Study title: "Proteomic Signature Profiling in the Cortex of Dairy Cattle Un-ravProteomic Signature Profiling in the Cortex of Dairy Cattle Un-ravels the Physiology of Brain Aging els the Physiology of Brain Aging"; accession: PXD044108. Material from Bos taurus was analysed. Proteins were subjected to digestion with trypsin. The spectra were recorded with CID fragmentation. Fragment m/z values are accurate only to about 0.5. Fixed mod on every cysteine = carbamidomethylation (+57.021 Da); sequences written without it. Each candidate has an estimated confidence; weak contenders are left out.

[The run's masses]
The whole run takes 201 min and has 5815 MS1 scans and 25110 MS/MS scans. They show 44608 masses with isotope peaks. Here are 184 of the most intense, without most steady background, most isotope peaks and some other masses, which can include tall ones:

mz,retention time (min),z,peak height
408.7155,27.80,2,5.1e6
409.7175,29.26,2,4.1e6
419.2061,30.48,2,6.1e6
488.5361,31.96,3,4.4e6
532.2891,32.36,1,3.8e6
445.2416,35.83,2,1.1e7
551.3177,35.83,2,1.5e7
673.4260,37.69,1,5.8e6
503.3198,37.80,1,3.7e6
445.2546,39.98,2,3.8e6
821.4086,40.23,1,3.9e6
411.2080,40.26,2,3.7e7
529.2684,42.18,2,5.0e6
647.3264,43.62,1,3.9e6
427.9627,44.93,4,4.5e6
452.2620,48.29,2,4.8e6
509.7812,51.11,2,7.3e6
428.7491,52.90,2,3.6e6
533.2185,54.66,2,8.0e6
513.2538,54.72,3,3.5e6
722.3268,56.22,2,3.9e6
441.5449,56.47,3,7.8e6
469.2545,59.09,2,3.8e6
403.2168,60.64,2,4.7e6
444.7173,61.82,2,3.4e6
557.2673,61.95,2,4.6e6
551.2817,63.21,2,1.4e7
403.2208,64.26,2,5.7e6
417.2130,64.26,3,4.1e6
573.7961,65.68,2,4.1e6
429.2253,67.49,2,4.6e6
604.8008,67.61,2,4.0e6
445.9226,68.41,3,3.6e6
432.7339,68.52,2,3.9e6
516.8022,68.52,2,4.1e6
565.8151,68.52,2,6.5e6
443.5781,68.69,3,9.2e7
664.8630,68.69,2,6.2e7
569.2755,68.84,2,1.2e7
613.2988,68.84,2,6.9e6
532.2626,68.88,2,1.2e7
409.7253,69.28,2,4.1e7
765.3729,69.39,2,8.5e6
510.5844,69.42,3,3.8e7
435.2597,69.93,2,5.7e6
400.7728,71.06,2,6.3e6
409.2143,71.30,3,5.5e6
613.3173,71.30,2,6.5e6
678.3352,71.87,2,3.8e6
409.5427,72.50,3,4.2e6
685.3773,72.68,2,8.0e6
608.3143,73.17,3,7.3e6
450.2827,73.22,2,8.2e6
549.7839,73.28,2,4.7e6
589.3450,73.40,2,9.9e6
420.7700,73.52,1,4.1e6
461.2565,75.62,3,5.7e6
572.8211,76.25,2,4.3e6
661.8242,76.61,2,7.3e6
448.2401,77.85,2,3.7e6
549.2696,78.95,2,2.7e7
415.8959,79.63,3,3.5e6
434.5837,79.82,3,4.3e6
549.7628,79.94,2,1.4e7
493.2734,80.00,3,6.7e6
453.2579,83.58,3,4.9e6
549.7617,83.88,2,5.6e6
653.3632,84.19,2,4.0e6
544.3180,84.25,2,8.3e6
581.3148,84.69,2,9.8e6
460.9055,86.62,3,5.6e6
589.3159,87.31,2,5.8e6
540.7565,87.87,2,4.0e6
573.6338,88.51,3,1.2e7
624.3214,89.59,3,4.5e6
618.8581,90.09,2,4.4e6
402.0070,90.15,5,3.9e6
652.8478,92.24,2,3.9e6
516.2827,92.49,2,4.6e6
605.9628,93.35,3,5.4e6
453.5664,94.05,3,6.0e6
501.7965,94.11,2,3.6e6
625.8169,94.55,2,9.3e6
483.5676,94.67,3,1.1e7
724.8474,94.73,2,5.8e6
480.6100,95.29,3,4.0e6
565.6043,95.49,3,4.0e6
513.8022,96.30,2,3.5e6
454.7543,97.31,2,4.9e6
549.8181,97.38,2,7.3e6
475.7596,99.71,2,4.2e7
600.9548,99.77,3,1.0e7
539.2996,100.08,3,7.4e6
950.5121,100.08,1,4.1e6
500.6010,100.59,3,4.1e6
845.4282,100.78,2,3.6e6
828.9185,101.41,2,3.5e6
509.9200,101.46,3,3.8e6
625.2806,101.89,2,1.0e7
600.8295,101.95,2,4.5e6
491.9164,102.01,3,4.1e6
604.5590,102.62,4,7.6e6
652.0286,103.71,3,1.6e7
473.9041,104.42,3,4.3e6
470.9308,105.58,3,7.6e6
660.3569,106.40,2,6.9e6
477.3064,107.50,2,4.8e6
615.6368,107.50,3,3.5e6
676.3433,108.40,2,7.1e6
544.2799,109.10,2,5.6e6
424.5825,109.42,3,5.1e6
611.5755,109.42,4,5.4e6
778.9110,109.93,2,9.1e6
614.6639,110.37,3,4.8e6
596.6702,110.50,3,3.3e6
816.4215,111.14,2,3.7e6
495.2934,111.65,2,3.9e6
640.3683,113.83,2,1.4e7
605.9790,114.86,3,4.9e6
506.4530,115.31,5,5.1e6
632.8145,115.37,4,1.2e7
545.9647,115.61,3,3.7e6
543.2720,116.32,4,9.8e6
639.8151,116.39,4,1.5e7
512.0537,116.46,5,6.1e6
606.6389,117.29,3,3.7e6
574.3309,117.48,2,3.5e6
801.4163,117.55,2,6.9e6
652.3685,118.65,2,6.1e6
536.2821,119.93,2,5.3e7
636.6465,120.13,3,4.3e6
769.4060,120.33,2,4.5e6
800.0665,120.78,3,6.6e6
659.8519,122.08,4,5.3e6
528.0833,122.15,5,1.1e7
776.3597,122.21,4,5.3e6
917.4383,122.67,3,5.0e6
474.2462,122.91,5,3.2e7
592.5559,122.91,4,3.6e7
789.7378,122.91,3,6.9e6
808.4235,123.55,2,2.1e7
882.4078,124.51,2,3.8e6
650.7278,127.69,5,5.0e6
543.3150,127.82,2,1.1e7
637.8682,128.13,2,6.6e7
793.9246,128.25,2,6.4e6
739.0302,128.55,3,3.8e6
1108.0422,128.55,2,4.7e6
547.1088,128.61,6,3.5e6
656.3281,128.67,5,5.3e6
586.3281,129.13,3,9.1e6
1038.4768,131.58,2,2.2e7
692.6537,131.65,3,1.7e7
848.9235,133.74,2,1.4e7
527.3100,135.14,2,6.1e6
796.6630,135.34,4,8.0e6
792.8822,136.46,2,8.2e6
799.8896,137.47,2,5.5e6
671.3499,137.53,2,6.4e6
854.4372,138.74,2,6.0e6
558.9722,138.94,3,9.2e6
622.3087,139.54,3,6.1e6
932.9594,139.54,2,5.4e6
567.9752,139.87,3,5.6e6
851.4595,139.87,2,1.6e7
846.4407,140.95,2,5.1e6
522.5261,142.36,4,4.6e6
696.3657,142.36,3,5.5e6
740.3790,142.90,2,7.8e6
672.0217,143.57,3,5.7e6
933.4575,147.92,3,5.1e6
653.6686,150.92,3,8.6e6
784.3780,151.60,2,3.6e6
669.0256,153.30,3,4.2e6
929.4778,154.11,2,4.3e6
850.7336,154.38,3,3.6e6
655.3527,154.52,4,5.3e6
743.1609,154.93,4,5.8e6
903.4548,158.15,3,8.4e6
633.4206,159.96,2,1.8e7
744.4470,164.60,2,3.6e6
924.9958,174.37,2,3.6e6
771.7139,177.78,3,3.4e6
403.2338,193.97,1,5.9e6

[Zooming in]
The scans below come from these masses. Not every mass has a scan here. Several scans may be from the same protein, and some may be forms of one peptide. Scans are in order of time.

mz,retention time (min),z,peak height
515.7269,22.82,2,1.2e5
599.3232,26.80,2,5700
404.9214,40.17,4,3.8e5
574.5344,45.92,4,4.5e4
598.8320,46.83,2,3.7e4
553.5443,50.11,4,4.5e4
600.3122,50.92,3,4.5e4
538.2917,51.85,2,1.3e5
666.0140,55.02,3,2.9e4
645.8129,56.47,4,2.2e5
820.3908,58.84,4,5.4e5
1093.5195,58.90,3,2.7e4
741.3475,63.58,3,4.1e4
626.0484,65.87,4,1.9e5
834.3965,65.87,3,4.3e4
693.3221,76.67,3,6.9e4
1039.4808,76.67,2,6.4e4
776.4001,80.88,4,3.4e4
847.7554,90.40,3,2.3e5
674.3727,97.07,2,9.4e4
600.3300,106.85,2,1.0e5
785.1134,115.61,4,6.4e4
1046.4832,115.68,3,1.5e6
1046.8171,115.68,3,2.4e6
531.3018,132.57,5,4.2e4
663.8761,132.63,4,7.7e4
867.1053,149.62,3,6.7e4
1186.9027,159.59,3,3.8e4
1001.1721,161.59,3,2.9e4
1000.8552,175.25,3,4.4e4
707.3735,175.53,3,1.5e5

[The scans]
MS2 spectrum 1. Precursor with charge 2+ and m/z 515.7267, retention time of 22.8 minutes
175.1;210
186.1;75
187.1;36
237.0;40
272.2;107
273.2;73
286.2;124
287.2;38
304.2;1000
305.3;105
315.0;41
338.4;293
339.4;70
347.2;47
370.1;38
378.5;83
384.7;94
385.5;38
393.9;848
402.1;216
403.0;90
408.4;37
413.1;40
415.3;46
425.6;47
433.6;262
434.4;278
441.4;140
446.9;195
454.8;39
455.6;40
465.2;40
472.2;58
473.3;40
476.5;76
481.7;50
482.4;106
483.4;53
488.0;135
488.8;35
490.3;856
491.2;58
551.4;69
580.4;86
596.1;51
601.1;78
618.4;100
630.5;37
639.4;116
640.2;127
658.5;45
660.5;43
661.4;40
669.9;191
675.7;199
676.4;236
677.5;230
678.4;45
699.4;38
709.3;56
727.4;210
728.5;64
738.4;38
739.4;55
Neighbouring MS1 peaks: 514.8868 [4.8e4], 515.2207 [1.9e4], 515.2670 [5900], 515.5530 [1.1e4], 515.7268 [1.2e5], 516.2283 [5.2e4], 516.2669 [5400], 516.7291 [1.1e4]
Assignments:
* 304.2 = y2
* 490.3 = y4
* 393.9 = y7-H2O(2+)
* 338.4 = y6(2+) or b3-H2O
* 727.4 = b7
* 175.1 = y1
* 286.2 = y2-H2O
* 618.4 = y5
* 580.4 = b6-H2O
* 728.5 = b7 isotope
* 491.2 = y4 isotope
* 472.2 = y4-H2O
* 709.3 = b7-H2O
* 415.3 = y3-H2O
* 413.1 = b4
Leading candidate: [-17.0265]-QDEGKGEER, probability 99%
Protein: Neuromodulin (GAP43, P06836)

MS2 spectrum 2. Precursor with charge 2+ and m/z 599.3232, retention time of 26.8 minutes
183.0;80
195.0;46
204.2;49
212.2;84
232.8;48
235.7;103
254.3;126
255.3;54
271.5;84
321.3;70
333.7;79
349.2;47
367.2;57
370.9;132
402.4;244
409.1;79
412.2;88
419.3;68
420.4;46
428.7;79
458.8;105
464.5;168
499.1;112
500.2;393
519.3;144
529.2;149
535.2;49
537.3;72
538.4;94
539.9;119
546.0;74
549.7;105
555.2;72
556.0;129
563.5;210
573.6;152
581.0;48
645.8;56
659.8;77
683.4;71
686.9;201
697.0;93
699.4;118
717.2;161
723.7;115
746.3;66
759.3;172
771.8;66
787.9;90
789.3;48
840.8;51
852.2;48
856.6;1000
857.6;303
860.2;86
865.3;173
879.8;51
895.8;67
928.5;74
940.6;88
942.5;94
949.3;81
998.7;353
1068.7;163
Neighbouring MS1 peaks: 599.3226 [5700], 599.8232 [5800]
Assignments:
* 856.6 = y7
* 500.2 = y9(2+)
* 998.7 = y9
* 857.6 = y7 isotope
* 402.4 = y3
* 759.3 = y6
* 464.5 = y8(2+)
* 254.3 = b3-NH3
* 271.5 = b3
* 183.0 = b2-NH3
* 428.7 = y7(2+)
* 895.8 = b9
Leading candidate: AQAAPNKDVQR, probability 99%
Protein: Alanine--tRNA ligase (AARS1, A0AAA9T5V4)

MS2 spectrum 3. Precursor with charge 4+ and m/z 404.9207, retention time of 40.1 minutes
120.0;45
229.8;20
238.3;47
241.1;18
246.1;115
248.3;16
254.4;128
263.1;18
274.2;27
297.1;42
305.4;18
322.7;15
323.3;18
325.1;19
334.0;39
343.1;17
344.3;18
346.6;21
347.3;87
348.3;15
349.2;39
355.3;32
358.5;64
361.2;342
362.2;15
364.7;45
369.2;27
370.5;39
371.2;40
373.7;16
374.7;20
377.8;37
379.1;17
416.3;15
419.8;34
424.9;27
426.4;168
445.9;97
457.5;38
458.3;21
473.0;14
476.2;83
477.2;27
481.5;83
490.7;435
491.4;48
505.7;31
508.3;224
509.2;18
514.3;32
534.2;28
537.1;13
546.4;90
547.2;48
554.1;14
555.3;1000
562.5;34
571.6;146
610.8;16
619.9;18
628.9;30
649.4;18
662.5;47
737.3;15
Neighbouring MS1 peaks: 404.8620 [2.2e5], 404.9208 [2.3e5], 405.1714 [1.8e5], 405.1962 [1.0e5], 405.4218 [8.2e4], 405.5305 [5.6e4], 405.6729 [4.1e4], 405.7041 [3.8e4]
Assignments:
* 555.3 = y9(2+)
* 490.7 = y8(2+)
* 508.3 = b5
* 571.6 = b10(2+)
* 246.1 = a3
* 546.4 = y9-H2O(2+)
* 347.3 = y3
* 476.2 = y4
* 120.0 = immonium F
* 477.2 = y4 isotope
* 274.2 = b3
* 509.2 = b5 isotope
Leading candidate: EGSM[+15.9949]SEDEFIEEAK, probability 75%
Protein: Tyrosine-protein kinase (BTK, Q3ZC95), if the peptide is right

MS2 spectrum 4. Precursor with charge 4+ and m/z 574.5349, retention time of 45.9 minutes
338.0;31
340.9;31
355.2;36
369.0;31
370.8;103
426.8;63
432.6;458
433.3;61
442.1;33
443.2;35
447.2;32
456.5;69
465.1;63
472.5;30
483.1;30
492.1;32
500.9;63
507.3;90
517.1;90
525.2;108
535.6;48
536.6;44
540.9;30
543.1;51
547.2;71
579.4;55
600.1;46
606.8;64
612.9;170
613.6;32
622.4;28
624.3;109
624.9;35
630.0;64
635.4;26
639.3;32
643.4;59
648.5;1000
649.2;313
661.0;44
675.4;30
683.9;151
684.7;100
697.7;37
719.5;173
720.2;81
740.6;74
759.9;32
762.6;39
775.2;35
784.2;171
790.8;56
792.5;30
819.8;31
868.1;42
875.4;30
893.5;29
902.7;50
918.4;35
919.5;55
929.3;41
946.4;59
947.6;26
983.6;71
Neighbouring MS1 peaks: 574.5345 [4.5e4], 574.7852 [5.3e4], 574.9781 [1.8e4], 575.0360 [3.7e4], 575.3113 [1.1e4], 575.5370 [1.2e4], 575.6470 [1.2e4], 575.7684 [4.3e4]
Assignments:
* 648.5 = y13(2+)
* 432.6 = y13(3+)
* 719.5 = y15(2+)
* 784.2 = y16(2+)
* 612.9 = y19(3+)
* 683.9 = y14(2+)
* 507.3 = y9(2+)
* 517.1 = y16-H2O(3+)
* 433.3 = y4
* 929.3 = b10
Leading candidate: EGEGSTPAEAAPGAGPKPEEKTGK, probability 99%
Protein: Neuromodulin (GAP43, P06836)

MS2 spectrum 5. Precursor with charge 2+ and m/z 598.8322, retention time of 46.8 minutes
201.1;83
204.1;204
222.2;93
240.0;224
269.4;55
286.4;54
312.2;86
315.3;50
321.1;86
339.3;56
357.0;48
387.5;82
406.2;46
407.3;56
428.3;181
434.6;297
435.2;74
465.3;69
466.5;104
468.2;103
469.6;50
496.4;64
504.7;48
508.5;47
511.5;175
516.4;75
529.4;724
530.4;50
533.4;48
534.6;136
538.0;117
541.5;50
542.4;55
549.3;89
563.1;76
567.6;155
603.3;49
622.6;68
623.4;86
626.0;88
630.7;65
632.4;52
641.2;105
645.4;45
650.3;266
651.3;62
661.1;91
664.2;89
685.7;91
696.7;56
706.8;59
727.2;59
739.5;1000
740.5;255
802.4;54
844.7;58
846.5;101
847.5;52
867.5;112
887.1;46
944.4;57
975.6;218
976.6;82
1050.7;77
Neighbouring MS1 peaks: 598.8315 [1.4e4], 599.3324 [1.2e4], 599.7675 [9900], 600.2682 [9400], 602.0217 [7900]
Assignments:
* 739.5 = y7
* 529.4 = y5
* 434.6 = y8(2+)
* 650.3 = b6-H2O
* 740.5 = y7 isotope
* 975.6 = b9-H2O
* 204.1 = y2
* 534.6 = y10(2+)
* 867.5 = y8
* 846.5 = b8-H2O
* 312.2 = b3-H2O
* 201.1 = b2
* 976.6 = b9-H2O isotope
* 315.3 = y3-H2O
* 530.4 = y5 isotope
Leading candidate: EAEKPIPVEGK, probability 99%
Protein: Reticulon (RTN1, E1BP30)

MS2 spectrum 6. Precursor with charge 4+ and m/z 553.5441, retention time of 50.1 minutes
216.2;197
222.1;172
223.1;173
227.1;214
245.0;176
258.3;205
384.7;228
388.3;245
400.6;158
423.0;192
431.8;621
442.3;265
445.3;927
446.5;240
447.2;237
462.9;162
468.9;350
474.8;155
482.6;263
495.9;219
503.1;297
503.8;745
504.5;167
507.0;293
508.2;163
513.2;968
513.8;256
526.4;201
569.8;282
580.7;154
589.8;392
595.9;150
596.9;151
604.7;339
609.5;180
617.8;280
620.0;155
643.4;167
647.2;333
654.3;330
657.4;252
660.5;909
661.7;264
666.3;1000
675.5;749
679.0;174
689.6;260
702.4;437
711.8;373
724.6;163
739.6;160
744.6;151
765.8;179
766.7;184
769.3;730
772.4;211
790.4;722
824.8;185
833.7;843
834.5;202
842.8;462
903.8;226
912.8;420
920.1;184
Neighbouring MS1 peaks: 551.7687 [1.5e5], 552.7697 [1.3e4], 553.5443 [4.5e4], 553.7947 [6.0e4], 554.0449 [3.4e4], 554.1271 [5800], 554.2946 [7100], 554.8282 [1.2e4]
Assignments:
* 666.3 = y18(3+)
* 513.2 = b14(3+)
* 445.3 = y4
* 833.7 = b15(2+)
* 675.5 = y6
* 769.3 = b14(2+)
* 790.4 = y7
* 431.8 = b12(3+)
* 842.8 = y15(2+)
* 912.8 = b17(2+)
* 589.8 = b11(2+) or b16(3+)
* 711.8 = b13(2+)
* 604.7 = y16(3+)
* 647.2 = b12(2+)
* 657.4 = y6-H2O
* 388.3 = y3
* 446.5 = y4 isotope
* 772.4 = y7-H2O
* 216.2 = b2
* 724.6 = b7
* 744.6 = y13(2+)
Leading candidate: SKSPKPVKPVEDEDETGLQK, probability 99%
Protein: Protocadherin 1 (PCDH1, A0AAA9SN71)

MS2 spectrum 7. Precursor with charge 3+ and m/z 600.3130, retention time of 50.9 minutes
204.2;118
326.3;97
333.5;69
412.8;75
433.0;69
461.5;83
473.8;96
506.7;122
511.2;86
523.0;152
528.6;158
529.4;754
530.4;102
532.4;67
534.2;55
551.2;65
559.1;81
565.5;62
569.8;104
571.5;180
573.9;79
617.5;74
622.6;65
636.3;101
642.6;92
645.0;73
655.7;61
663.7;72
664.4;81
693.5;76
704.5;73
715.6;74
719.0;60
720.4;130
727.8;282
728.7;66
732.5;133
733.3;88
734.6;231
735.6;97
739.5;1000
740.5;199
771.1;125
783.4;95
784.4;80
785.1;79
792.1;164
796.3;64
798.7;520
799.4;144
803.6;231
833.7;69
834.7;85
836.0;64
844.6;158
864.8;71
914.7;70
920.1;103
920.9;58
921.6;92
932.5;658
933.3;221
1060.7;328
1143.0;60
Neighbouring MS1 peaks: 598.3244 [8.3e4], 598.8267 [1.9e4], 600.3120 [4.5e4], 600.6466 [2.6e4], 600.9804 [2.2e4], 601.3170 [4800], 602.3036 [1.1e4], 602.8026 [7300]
Compared with scan 5, this peptide measures about 602.27 Da heavier. Shared peaks include that scan's y2, y5 and y7. Shifted by that mass: scan 5's b2 to 803.6 (b7 here).
Assignments:
* 739.5 = y7
* 529.4 = y5
* 932.5 = b8
* 798.7 = b14(2+)
* 1060.7 = b9
* 727.8 = y13(2+)
* 803.6 = b7
* 740.5 = y7 isotope
* 792.1 = y14(2+)
* 528.6 = y14(3+)
* 732.5 = b6
* 204.2 = y2
* 530.4 = y5 isotope
* 636.3 = b11(2+)
* 642.6 = y6
* 704.5 = a6
Leading candidate: SEETREAEKPIPVEGK, probability 99%
Protein: Reticulon (RTN1, E1BP30)

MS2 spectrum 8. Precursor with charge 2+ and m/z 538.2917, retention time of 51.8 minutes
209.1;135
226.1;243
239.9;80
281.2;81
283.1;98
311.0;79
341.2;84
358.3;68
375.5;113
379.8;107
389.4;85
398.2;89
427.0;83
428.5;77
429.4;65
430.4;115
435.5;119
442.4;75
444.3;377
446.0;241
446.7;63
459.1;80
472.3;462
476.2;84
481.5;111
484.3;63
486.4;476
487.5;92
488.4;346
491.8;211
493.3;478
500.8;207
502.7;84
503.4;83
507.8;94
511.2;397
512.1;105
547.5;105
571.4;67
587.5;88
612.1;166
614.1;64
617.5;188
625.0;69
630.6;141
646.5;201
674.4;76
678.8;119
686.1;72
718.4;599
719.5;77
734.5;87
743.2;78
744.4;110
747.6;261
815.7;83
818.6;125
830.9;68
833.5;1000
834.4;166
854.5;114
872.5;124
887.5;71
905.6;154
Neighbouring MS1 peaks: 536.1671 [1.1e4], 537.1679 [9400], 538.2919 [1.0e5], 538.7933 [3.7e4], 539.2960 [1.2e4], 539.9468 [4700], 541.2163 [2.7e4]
Assignments:
* 833.5 = y7
* 718.4 = y6
* 488.4 = y4
* 226.1 = b2-NH3
* 617.5 = y5
* 834.4 = y7 isotope
* 375.5 = y3
* 481.5 = y8(2+)
* 341.2 = b3-NH3
* 719.5 = y6 isotope
* 571.4 = b5-NH3
Leading candidate: NKDTEISIR, probability 99%
Protein: Reticulon (RTN1, E1BP30)

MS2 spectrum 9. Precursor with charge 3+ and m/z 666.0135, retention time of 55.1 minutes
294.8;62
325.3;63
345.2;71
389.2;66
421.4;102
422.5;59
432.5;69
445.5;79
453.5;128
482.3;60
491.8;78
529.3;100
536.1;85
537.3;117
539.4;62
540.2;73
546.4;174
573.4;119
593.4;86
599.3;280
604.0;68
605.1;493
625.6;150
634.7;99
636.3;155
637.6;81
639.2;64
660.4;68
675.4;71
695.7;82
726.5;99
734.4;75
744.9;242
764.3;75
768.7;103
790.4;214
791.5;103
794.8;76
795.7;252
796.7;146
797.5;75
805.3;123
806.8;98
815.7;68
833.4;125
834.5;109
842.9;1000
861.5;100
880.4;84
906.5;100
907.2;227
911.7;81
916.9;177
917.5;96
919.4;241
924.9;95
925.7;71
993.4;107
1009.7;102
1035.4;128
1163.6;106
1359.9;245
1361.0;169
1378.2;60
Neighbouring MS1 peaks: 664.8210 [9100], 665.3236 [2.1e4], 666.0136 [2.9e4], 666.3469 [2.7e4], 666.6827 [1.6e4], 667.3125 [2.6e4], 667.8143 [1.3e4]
Compared with scan 6, the neutral mass is about 215.13 Da lighter. Recurring here: that scan's y4, y6, y7, y15(2+) and y16(3+). Moved by the same mass, divided by the ion's charge: that scan's b12(2+) to 539.4 (b10(2+) here), b13(2+) to 604.0 (b11(2+) here), b17(2+) to 805.3 (b15(2+) here).
Assignments:
* 842.9 = y15(2+)
* 605.1 = y16(3+)
* 919.4 = y8
* 790.4 = y7
* 546.4 = y5
* 833.4 = b8 or y15-H2O(2+)
* 805.3 = b15(2+)
* 573.4 = y10-H2O(2+)
* 537.3 = b15(3+)
* 1163.6 = y10
* 791.5 = y7 isotope
* 529.3 = y5-NH3
* 906.5 = y16(2+)
* 861.5 = b16(2+)
* 445.5 = y4
* 734.4 = b7
* 675.4 = y6
* 660.4 = precursor-H2O(3+)
* 604.0 = b11(2+)
* 539.4 = b10(2+)
Leading candidate: SPKPVKPVEDEDETGLQK, probability 99%
Protein: Protocadherin 1 (PCDH1, A0AAA9SN71)

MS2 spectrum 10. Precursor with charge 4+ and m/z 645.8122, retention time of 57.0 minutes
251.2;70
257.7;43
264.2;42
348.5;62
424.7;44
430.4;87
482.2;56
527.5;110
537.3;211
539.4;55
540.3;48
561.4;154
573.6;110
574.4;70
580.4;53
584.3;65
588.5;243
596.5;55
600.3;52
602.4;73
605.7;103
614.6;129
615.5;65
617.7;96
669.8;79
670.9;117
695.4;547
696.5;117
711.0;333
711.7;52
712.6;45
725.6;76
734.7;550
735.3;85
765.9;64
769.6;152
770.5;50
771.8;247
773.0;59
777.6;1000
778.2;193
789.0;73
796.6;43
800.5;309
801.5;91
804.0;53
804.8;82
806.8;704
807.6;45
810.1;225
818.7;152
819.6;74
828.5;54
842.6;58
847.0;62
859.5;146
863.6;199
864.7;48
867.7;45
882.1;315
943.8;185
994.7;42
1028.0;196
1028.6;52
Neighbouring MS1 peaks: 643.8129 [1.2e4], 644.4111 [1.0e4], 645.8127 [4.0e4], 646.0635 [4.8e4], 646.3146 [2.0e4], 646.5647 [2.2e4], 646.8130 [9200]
Assignments:
* 777.6 = y23(3+)
* 806.8 = y24(3+)
* 734.7 = y22(3+)
* 695.4 = y7
* 711.0 = y21(3+)
* 882.1 = y18(2+)
* 800.5 = b7-H2O
* 588.5 = y18(3+)
* 537.3 = y16(3+)
* 863.6 = y9
* 1028.0 = b20(2+)
* 943.8 = b18(2+)
* 818.7 = b7
* 769.6 = y15(2+)
* 859.5 = b16(2+)
* 696.5 = y7 isotope
* 573.6 = b16(3+)
* 527.5 = y5
* 605.7 = b17(3+)
* 801.5 = b7-H2O isotope
* 430.4 = y4
* 819.6 = b7 isotope
* 251.2 = b2
* 580.4 = y6-H2O
* 864.7 = y9 isotope
Leading candidate: YSEATEHPGAPPSHQQPAPAPPSAR, probability 99%
Protein: Microtubule associated protein 6 (MAP6, E1B919)

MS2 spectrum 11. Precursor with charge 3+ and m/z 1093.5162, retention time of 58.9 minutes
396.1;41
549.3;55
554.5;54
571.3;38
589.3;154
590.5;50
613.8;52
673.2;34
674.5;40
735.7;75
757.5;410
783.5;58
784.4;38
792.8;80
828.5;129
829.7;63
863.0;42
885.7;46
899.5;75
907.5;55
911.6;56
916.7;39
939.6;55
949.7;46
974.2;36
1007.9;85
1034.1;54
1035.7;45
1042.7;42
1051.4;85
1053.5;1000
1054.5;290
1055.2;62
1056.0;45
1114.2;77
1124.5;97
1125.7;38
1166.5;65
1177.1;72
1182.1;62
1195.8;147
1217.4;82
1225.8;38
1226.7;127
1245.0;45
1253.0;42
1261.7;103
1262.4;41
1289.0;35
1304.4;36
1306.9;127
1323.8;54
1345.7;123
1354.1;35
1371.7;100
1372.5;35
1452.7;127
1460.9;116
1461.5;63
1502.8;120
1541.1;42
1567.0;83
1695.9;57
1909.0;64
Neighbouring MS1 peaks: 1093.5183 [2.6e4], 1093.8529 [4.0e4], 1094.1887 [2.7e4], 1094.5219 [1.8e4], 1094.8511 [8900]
Assignments:
* 1053.5 = y10
* 757.5 = y7
* 1054.5 = y10 isotope
* 589.3 = y5
* 1195.8 = y12
* 828.5 = y8
* 1452.7 = y14
* 1345.7 = b28(2+)
* 1460.9 = y29(2+)
* 1261.7 = b26(2+)
* 1371.7 = b14
* 1124.5 = y11
* 1007.9 = y30(3+)
* 1567.0 = b32(2+) or y31-H2O(2+)
* 792.8 = b16(2+)
* 829.7 = y8 isotope
* 1695.9 = y17
* 1323.8 = y13
* 590.5 = y5 isotope
* 1035.7 = y10-H2O
* 1042.7 = b21(2+)
* 571.3 = y5-H2O
* 1304.4 = y26(2+)
Leading candidate: AGETPSEEKKGEGAPDAATEQAAPQAPAPSEEK, probability 90%
Protein: Neuromodulin (GAP43, P06836)

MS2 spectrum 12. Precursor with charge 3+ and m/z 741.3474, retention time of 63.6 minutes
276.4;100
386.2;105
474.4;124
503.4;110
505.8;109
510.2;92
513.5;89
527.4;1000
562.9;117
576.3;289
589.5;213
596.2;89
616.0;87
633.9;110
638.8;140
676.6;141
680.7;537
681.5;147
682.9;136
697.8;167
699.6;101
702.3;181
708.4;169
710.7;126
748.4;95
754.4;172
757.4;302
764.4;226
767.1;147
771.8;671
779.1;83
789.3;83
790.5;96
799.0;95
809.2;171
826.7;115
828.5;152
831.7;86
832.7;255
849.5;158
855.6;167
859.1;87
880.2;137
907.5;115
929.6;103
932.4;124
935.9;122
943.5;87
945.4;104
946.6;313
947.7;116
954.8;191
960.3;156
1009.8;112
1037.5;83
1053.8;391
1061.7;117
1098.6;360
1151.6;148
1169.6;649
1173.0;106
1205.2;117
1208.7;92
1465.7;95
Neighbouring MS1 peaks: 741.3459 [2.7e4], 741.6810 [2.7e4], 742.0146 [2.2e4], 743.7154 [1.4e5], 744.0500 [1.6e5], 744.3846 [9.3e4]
Relative to scan 11, the neutral mass is about 1056.51 Da lighter. Recurring here: that scan's y7, y8 and y10.
Assignments:
* 527.4 = b6 or y10(2+)
* 1169.6 = b13
* 1053.8 = y10
* 1098.6 = b12
* 757.4 = y7
* 589.5 = y5 or y12-H2O(2+)
* 954.8 = y19(2+)
* 697.8 = b15(2+)
* 828.5 = y8
* 1151.6 = b13-H2O
* 562.9 = y11(2+)
* 1009.8 = y21-H2O(2+)
* 633.9 = b14(2+)
* 276.4 = y2
* 1465.7 = b16
Leading candidate: GEGAPDAATEQAAPQAPAPSEEK, probability 90%
Protein: Neuromodulin (GAP43, P06836)

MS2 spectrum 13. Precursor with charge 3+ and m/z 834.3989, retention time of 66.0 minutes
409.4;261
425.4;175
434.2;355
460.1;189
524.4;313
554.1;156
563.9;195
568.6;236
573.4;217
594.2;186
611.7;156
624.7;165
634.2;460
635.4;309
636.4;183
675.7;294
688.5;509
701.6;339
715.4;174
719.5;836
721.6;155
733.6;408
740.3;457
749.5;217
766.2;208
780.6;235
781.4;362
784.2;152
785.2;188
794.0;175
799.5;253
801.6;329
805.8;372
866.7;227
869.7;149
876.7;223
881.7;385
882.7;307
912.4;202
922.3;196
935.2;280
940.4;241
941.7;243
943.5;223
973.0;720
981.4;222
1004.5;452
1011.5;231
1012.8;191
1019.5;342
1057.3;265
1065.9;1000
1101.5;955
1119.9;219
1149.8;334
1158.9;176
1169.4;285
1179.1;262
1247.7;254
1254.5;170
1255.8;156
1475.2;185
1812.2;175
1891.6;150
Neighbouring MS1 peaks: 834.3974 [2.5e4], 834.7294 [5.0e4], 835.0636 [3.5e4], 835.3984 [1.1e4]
Assignments:
* 1065.9 = y21(2+)
* 634.2 = y6
* 740.3 = b8
* 1004.5 = y10
* 881.7 = y17(2+)
* 781.4 = y15(2+)
* 434.2 = y4
* 1247.7 = y12
* 940.4 = b10
* 1011.5 = b11
* 981.4 = y19(2+)
* 749.5 = b15(2+)
* 912.4 = a10
* 922.3 = b10-H2O
* 594.2 = b7-NH3
* 1158.9 = y23(2+)
* 715.4 = y7-H2O
* 1254.5 = b13
* 624.7 = y12(2+)
Leading candidate: KGDAPAAEAEANEKDEAAVAEGTEK, probability 99%
Protein: Neuromodulin (GAP43, P06836)

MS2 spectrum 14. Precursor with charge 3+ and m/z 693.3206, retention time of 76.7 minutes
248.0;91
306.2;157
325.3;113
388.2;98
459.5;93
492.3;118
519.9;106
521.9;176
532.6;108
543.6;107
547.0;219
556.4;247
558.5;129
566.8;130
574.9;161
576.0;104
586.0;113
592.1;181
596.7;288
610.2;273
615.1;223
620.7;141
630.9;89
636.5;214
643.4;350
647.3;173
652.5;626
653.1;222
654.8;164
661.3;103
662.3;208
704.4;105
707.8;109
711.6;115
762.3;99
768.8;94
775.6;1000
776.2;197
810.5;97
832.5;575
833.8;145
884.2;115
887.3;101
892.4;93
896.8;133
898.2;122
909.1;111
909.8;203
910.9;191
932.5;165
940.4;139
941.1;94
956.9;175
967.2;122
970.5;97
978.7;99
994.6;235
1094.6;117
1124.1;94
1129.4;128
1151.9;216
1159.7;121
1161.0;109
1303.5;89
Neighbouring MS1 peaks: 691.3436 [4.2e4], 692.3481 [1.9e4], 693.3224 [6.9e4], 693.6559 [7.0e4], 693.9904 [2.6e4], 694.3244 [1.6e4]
Assignments:
* 775.6 = y7
* 652.5 = b16(2+)
* 832.5 = y8
* 643.4 = b16-H2O(2+)
* 615.1 = b15-H2O(2+)
* 647.3 = y13(2+)
* 306.2 = y2
* 492.3 = y4
* 887.3 = b21(2+)
* 1303.5 = b16
Leading candidate: SGPGPTSGSGSTSSVGPADSVMR, probability 90%
Protein: Microtubule associated protein 6 (MAP6, E1B919)

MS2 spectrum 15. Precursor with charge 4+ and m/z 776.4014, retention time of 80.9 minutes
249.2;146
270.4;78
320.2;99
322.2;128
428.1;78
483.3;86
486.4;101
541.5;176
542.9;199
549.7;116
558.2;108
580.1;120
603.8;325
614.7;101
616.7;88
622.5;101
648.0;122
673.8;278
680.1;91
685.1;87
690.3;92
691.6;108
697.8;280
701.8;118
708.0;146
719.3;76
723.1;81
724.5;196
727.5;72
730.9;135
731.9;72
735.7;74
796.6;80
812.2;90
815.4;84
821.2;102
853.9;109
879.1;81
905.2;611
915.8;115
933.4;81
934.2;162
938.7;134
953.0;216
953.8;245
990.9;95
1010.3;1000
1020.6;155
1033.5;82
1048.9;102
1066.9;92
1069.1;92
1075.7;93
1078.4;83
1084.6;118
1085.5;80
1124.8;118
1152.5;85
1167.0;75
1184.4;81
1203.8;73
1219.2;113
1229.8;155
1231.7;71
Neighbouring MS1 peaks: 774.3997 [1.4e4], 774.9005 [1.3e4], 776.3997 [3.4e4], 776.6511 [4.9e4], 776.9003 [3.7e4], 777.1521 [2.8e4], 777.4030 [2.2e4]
Assignments:
* 1010.3 = y20(2+)
* 905.2 = y18(2+)
* 603.8 = y18(3+)
* 673.8 = y20(3+)
* 542.9 = b10(2+)
* 1229.8 = b24(2+)
* 648.0 = b12(2+)
* 1124.8 = y22(2+)
* 1084.6 = b10
* 821.2 = y16(2+)
* 486.4 = y10(2+)
* 1066.9 = b20(2+)
* 1152.5 = b22(2+)
* 1085.5 = b10 isotope
Leading candidate: RAEALGQEQTPLPAAQDQVQATGPEAGRGR, probability 90%
Protein: Microtubule associated protein 6 (MAP6, E1B919)

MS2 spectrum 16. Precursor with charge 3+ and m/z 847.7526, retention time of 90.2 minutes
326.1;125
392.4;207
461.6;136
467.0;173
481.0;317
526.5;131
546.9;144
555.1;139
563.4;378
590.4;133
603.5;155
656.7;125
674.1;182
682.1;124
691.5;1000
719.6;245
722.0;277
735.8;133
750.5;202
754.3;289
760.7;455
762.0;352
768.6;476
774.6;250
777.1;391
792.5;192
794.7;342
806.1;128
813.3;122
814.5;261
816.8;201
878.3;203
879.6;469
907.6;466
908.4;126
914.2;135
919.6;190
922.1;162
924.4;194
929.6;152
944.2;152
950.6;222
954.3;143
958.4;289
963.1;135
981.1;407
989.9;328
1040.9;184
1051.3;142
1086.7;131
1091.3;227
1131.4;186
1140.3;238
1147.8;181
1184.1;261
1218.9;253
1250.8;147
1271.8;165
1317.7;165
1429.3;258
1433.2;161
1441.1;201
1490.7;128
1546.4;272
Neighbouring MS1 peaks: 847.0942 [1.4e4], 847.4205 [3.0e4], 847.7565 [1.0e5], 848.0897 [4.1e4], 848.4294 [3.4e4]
Assignments:
* 691.5 = y7
* 879.6 = y9
* 981.1 = b21-H2O(2+)
* 563.4 = y5
* 989.9 = b21(2+)
* 1184.1 = b25(2+)
* 1091.3 = b23(2+)
* 950.6 = y10
* 792.5 = y8
* 526.5 = y11(2+)
* 1490.7 = b15
* 656.7 = y13(2+)
Leading candidate: ELGSGPAR[+0.9840]PPPVAMETASTGASDVSR, probability 35%; ELGSGPARPPPVAMETASTGASDVSR at M+1, probability 30%
Protein: Reticulon (RTN1, E1BP30), if the peptide is right

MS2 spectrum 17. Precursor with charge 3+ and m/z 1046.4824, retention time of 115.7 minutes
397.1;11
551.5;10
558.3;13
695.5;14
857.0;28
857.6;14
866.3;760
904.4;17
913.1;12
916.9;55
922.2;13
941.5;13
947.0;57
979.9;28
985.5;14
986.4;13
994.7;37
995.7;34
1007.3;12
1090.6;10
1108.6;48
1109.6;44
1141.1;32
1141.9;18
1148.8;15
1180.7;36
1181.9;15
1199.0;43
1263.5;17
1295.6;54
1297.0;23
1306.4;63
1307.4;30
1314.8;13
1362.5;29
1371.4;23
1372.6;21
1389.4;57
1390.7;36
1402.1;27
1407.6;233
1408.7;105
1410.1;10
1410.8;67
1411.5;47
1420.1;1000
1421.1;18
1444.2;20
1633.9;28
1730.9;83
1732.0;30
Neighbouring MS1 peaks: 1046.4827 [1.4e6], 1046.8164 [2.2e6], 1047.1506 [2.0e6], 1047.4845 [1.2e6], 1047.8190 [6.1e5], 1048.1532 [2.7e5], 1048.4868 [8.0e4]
Assignments:
* 1420.1 = y25(2+)
* 866.3 = y15(2+)
* 1407.6 = b13
* 1730.9 = y15
* 1410.8 = y25-H2O(2+)
* 947.0 = y25(3+)
* 916.9 = y16(2+)
* 1295.6 = y11
* 1199.0 = y21(2+)
* 994.7 = y8
* 1180.7 = y10
* 1141.1 = y20(2+)
* 1732.0 = y15 isotope
* 979.9 = b18(2+)
* 1633.9 = y14
* 1181.9 = y10 isotope
* 985.5 = b9
Leading candidate: NGQPESEDKYGTTPPQLDADSSYFLYSK, probability 99%
Protein: Ig-like domain-containing protein (A0A3Q1M3L6)

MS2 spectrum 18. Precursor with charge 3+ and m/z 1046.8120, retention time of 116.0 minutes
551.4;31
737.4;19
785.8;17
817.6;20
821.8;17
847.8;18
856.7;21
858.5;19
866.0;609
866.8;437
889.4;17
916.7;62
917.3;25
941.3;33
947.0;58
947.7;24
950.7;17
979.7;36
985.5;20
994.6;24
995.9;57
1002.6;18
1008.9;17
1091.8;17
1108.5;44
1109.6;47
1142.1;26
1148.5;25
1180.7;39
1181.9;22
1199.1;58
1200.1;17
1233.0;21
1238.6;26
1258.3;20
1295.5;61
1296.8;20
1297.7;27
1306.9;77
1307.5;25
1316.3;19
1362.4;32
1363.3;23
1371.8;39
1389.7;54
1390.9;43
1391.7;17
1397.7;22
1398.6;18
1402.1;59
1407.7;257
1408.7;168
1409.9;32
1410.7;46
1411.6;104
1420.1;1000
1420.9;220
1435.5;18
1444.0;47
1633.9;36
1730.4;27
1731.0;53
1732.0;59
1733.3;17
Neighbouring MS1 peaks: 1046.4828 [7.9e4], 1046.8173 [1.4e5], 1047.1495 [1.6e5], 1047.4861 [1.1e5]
Against scan 17, the neutral mass is about 0.99 Da heavier. The peaks in common include scan 17's b9, b13, y8, y10, y16(2+), y21(2+) and y25(2+).
Assignments:
* 1420.1 = y25(2+)
* 866.0 = b16(2+)
* 1407.7 = b13
* 1411.6 = y25-H2O(2+) or y25-NH3(2+)
* 1199.1 = y21(2+)
* 1389.7 = b13-H2O
* 1731.0 = b16
* 1109.6 = y9
* 1390.9 = b13-H2O isotope
* 1180.7 = y10
* 1148.5 = b10
* 917.3 = y16(2+)
* 1307.5 = y23(2+)
* 994.6 = y8
* 985.5 = b9
Leading candidate: NGQPESEDKYGTTPPQ[+0.9840]LDADSSYFLYSK, probability 70%; NGQPESEDKYGTTPPQLDADSSYFLYSK at M+1, probability 5%
Protein: Ig-like domain-containing protein (A0A3Q1M3L6), if the peptide is right

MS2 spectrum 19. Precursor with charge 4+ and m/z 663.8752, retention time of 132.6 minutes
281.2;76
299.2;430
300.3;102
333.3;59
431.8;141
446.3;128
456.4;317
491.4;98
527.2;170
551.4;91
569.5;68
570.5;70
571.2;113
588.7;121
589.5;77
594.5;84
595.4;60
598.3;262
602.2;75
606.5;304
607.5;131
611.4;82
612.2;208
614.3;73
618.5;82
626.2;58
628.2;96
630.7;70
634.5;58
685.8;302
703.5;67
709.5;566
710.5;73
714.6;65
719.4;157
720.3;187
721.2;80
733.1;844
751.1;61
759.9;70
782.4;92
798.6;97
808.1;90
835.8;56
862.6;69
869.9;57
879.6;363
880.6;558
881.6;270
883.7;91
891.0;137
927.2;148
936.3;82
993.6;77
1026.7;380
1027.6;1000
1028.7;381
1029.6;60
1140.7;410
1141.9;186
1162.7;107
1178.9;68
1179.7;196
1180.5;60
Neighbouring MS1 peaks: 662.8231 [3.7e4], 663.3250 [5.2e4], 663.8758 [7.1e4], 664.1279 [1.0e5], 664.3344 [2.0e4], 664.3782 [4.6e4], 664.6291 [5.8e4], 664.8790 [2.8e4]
Assignments:
* 733.1 = b21(3+)
* 709.5 = b20(3+)
* 456.4 = y4
* 685.8 = y14(2+) or b19(3+)
* 598.3 = y6
* 527.2 = y5
* 927.2 = b17-H2O(2+)
* 431.8 = b7(2+)
* 1162.7 = y22(2+)
* 798.6 = b14(2+)
* 782.4 = y8
* 883.7 = b16-H2O(2+)
* 936.3 = b17(2+)
* 862.6 = b7
Leading candidate: RGDHPWIPKPVQIATSSLAAAPALR, probability 90%
Protein: Microtubule associated protein 6 (MAP6, E1B919)

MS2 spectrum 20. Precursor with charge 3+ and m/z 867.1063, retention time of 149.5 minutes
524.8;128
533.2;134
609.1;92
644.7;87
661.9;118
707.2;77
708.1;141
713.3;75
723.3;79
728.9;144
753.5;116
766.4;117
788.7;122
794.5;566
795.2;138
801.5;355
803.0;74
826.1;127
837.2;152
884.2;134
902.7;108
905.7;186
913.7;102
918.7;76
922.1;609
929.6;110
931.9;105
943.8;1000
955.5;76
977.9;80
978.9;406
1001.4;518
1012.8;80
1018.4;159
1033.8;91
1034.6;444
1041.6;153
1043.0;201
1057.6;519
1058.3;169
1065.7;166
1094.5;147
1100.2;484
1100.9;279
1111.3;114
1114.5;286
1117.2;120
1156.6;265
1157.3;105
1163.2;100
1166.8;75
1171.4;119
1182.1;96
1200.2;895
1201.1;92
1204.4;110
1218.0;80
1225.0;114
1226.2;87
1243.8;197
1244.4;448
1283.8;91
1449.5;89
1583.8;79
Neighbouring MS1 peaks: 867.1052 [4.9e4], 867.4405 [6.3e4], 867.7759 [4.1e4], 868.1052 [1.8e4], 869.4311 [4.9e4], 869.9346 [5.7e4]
Assignments:
* 1200.2 = y21(2+)
* 922.1 = y16(2+)
* 1100.2 = y19(2+)
* 978.9 = y17(2+)
* 1156.6 = y20(2+)
* 1243.8 = y22(2+)
* 905.7 = y8
* 1065.7 = y9
* 708.1 = y12(2+)
* 1163.2 = b21(2+)
* 1218.0 = b22-H2O(2+)
* 1583.8 = y14-NH3
Leading candidate: ISSLDQLLEGESYVCGSIEPFKK, probability 90%
Protein: non-specific serine/threonine protein kinase (DCLK1, A0ABI0NV47)

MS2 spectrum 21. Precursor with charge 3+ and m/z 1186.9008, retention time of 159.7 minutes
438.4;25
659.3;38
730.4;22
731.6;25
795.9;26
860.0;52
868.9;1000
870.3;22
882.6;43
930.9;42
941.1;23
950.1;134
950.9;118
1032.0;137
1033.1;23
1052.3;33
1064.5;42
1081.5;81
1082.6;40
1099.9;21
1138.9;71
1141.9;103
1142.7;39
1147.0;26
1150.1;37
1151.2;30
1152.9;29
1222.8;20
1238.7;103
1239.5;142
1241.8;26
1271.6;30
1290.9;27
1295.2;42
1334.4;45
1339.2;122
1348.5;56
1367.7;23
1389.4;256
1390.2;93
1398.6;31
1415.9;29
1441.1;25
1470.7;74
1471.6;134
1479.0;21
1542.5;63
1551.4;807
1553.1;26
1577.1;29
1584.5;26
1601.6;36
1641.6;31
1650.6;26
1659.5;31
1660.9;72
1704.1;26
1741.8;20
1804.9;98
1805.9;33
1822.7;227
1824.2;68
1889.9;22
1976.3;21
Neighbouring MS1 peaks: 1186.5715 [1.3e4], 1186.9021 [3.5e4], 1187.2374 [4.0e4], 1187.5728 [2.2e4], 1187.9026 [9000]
Assignments:
* 868.9 = y15(2+)
* 1389.4 = y24(2+)
* 1822.7 = b16
* 1032.0 = y17(2+)
* 950.1 = y16(2+)
* 1339.2 = y23(2+)
* 1141.9 = y10
* 1238.7 = y21(2+) or y11-H2O
* 1804.9 = b16-H2O
* 1081.5 = y18(2+)
* 1138.9 = y19(2+)
* 882.6 = b8
* 1064.5 = b10-H2O
* 1142.7 = y10 isotope
* 1805.9 = b16-H2O isotope
* 1577.1 = b28-H2O(2+)
Leading candidate: DGEGVCYTSLISDVYYPPREDATYFTGILQK at M+1, probability 45%; DGEGVCYTSLISDVYYPPREDATYFTGILQ[+0.9840]K, probability 20%; DGEGVCYTSLISDVYYPPR[+0.9840]EDATYFTGILQK, probability 10%
Protein: Reticulon (RTN1, E1BP30), if the peptide is right

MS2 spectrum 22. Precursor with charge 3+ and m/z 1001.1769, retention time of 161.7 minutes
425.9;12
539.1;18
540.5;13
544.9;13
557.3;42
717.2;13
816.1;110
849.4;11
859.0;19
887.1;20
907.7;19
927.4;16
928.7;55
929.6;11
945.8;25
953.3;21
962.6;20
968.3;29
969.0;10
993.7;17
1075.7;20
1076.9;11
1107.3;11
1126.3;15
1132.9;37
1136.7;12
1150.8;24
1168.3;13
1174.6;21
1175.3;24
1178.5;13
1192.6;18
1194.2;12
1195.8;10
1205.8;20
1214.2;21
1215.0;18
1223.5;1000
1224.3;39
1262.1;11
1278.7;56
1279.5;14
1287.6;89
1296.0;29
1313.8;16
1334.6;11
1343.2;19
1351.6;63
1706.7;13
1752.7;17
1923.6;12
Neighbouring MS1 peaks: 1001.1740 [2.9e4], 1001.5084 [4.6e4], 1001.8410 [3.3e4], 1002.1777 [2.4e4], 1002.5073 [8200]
Assignments:
* 1223.5 = y23(2+)
* 816.1 = y23(3+)
* 1287.6 = y24(2+)
* 1351.6 = y25(2+)
* 928.7 = y8
* 557.3 = b5
* 1132.9 = y10
* 968.3 = y27(3+)
* 1214.2 = y23-H2O(2+)
* 953.3 = y18-H2O(2+)
* 929.6 = y8 isotope
Leading candidate: VAEEQPPNTLIGSLAADYGFPDVGHLYK, probability 90%
Protein: Protocadherin 1 (PCDH1, A0AAA9SN71)

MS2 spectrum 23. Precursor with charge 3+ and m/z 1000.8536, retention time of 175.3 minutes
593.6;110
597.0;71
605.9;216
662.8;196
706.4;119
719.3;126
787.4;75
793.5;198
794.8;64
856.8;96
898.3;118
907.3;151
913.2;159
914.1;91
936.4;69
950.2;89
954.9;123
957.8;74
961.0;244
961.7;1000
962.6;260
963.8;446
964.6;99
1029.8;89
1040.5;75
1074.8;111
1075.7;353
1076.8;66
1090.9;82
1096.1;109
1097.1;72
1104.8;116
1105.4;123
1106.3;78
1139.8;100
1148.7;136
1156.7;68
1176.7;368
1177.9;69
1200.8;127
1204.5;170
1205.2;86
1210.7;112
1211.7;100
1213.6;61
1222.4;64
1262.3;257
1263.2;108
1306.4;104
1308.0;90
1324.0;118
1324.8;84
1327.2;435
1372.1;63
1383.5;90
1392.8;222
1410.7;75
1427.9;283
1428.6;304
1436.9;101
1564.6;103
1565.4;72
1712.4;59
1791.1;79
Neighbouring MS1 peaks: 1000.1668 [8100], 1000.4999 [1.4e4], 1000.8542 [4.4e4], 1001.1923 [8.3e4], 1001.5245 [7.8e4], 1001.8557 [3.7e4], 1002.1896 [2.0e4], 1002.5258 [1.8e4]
Assignments:
* 961.7 = y9
* 963.8 = b18(2+)
* 1176.7 = y11
* 1075.7 = y10
* 1427.9 = b27(2+)
* 962.6 = y9 isotope
* 1262.3 = b24(2+)
* 605.9 = b12(2+)
* 793.5 = y7
* 662.8 = b13(2+)
* 913.2 = b17(2+)
* 719.3 = b14(2+)
* 954.9 = b18-H2O(2+)
* 706.4 = y6
* 1324.0 = b13
* 1104.8 = b21(2+)
* 1210.7 = b12
* 593.6 = y5
* 1436.9 = b14
* 1211.7 = b12 isotope
* 856.8 = b16(2+)
* 1383.5 = b26-H2O(2+)
* 1324.8 = b13 isotope
* 1791.1 = y16
* 1040.5 = b10
* 1177.9 = y11 isotope
* 1076.8 = y10 isotope
Leading candidate: LGRPTLSSEVGIIICDITNPASLDEMAK, probability 90%
Protein: Saccharopine dehydrogenase-like oxidoreductase (SCCPDH, Q3T067)

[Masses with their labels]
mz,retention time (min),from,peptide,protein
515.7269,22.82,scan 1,[-17.0265]-QDEGKGEER,GAP43
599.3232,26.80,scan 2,AQAAPNKDVQR,AARS1
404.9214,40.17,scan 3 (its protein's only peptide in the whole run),EGSM[+15.9949]SEDEFIEEAK (uncertain),"BTK, if the peptide is right (rests on one peptide)"
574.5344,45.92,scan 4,EGEGSTPAEAAPGAGPKPEEKTGK,GAP43
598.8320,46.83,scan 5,EAEKPIPVEGK,RTN1
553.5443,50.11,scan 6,SKSPKPVKPVEDEDETGLQK,PCDH1
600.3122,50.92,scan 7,SEETREAEKPIPVEGK,RTN1
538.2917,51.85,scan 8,NKDTEISIR,RTN1
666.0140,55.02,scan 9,SPKPVKPVEDEDETGLQK,PCDH1
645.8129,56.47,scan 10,YSEATEHPGAPPSHQQPAPAPPSAR,MAP6
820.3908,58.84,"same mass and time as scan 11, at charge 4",AGETPSEEKKGEGAPDAATEQAAPQAPAPSEEK,GAP43
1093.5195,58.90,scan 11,AGETPSEEKKGEGAPDAATEQAAPQAPAPSEEK,GAP43
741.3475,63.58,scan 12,GEGAPDAATEQAAPQAPAPSEEK,GAP43
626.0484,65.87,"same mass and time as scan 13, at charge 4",KGDAPAAEAEANEKDEAAVAEGTEK,GAP43
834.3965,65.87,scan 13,KGDAPAAEAEANEKDEAAVAEGTEK,GAP43
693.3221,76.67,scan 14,SGPGPTSGSGSTSSVGPADSVMR,MAP6
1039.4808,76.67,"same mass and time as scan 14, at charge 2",SGPGPTSGSGSTSSVGPADSVMR,MAP6
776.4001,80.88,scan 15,RAEALGQEQTPLPAAQDQVQATGPEAGRGR,MAP6
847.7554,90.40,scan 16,ELGSGPAR[+0.9840]PPPVAMETASTGASDVSR (only a guess),"RTN1, if the peptide is right"
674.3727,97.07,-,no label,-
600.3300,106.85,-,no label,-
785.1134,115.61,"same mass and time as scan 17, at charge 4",NGQPESEDKYGTTPPQLDADSSYFLYSK,Ig-like domain-containing protein (A0A3Q1M3L6)
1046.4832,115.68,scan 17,NGQPESEDKYGTTPPQLDADSSYFLYSK,Ig-like domain-containing protein (A0A3Q1M3L6)
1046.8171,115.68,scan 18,NGQPESEDKYGTTPPQ[+0.9840]LDADSSYFLYSK (uncertain),"Ig-like domain-containing protein (A0A3Q1M3L6), if the peptide is right"
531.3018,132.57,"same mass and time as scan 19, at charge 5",RGDHPWIPKPVQIATSSLAAAPALR,MAP6
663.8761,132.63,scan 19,RGDHPWIPKPVQIATSSLAAAPALR,MAP6
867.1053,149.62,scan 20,ISSLDQLLEGESYVCGSIEPFKK,DCLK1
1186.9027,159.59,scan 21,DGEGVCYTSLISDVYYPPREDATYFTGILQK at M+1 (only a guess),"RTN1, if the peptide is right"
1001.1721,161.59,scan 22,VAEEQPPNTLIGSLAADYGFPDVGHLYK,PCDH1
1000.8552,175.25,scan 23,LGRPTLSSEVGIIICDITNPASLDEMAK,SCCPDH
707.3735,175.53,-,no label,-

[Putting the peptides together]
- Scans 1, 4, 11, 12 and 13: 5 peptides of Neuromodulin (GAP43, P06836). These scans cover residues 56-80, 82-138 and 227-235 of its 242 residues.
- Scans 5, 7 and 8: 3 peptides of Reticulon (RTN1, E1BP30). These scans cover residues 224-248 of its 776 residues. Scans 16 and 21 may belong here too.
- Scans 6, 9 and 22: 3 peptides of Protocadherin 1 (PCDH1, A0AAA9SN71). These scans cover residues 64-91 and 916-935 of its 1237 residues.
- Scans 10, 14, 15 and 19: 4 peptides of Microtubule associated protein 6 (MAP6, E1B919). These scans cover residues 33-57, 96-118, 164-188 and 410-439 of its 912 residues.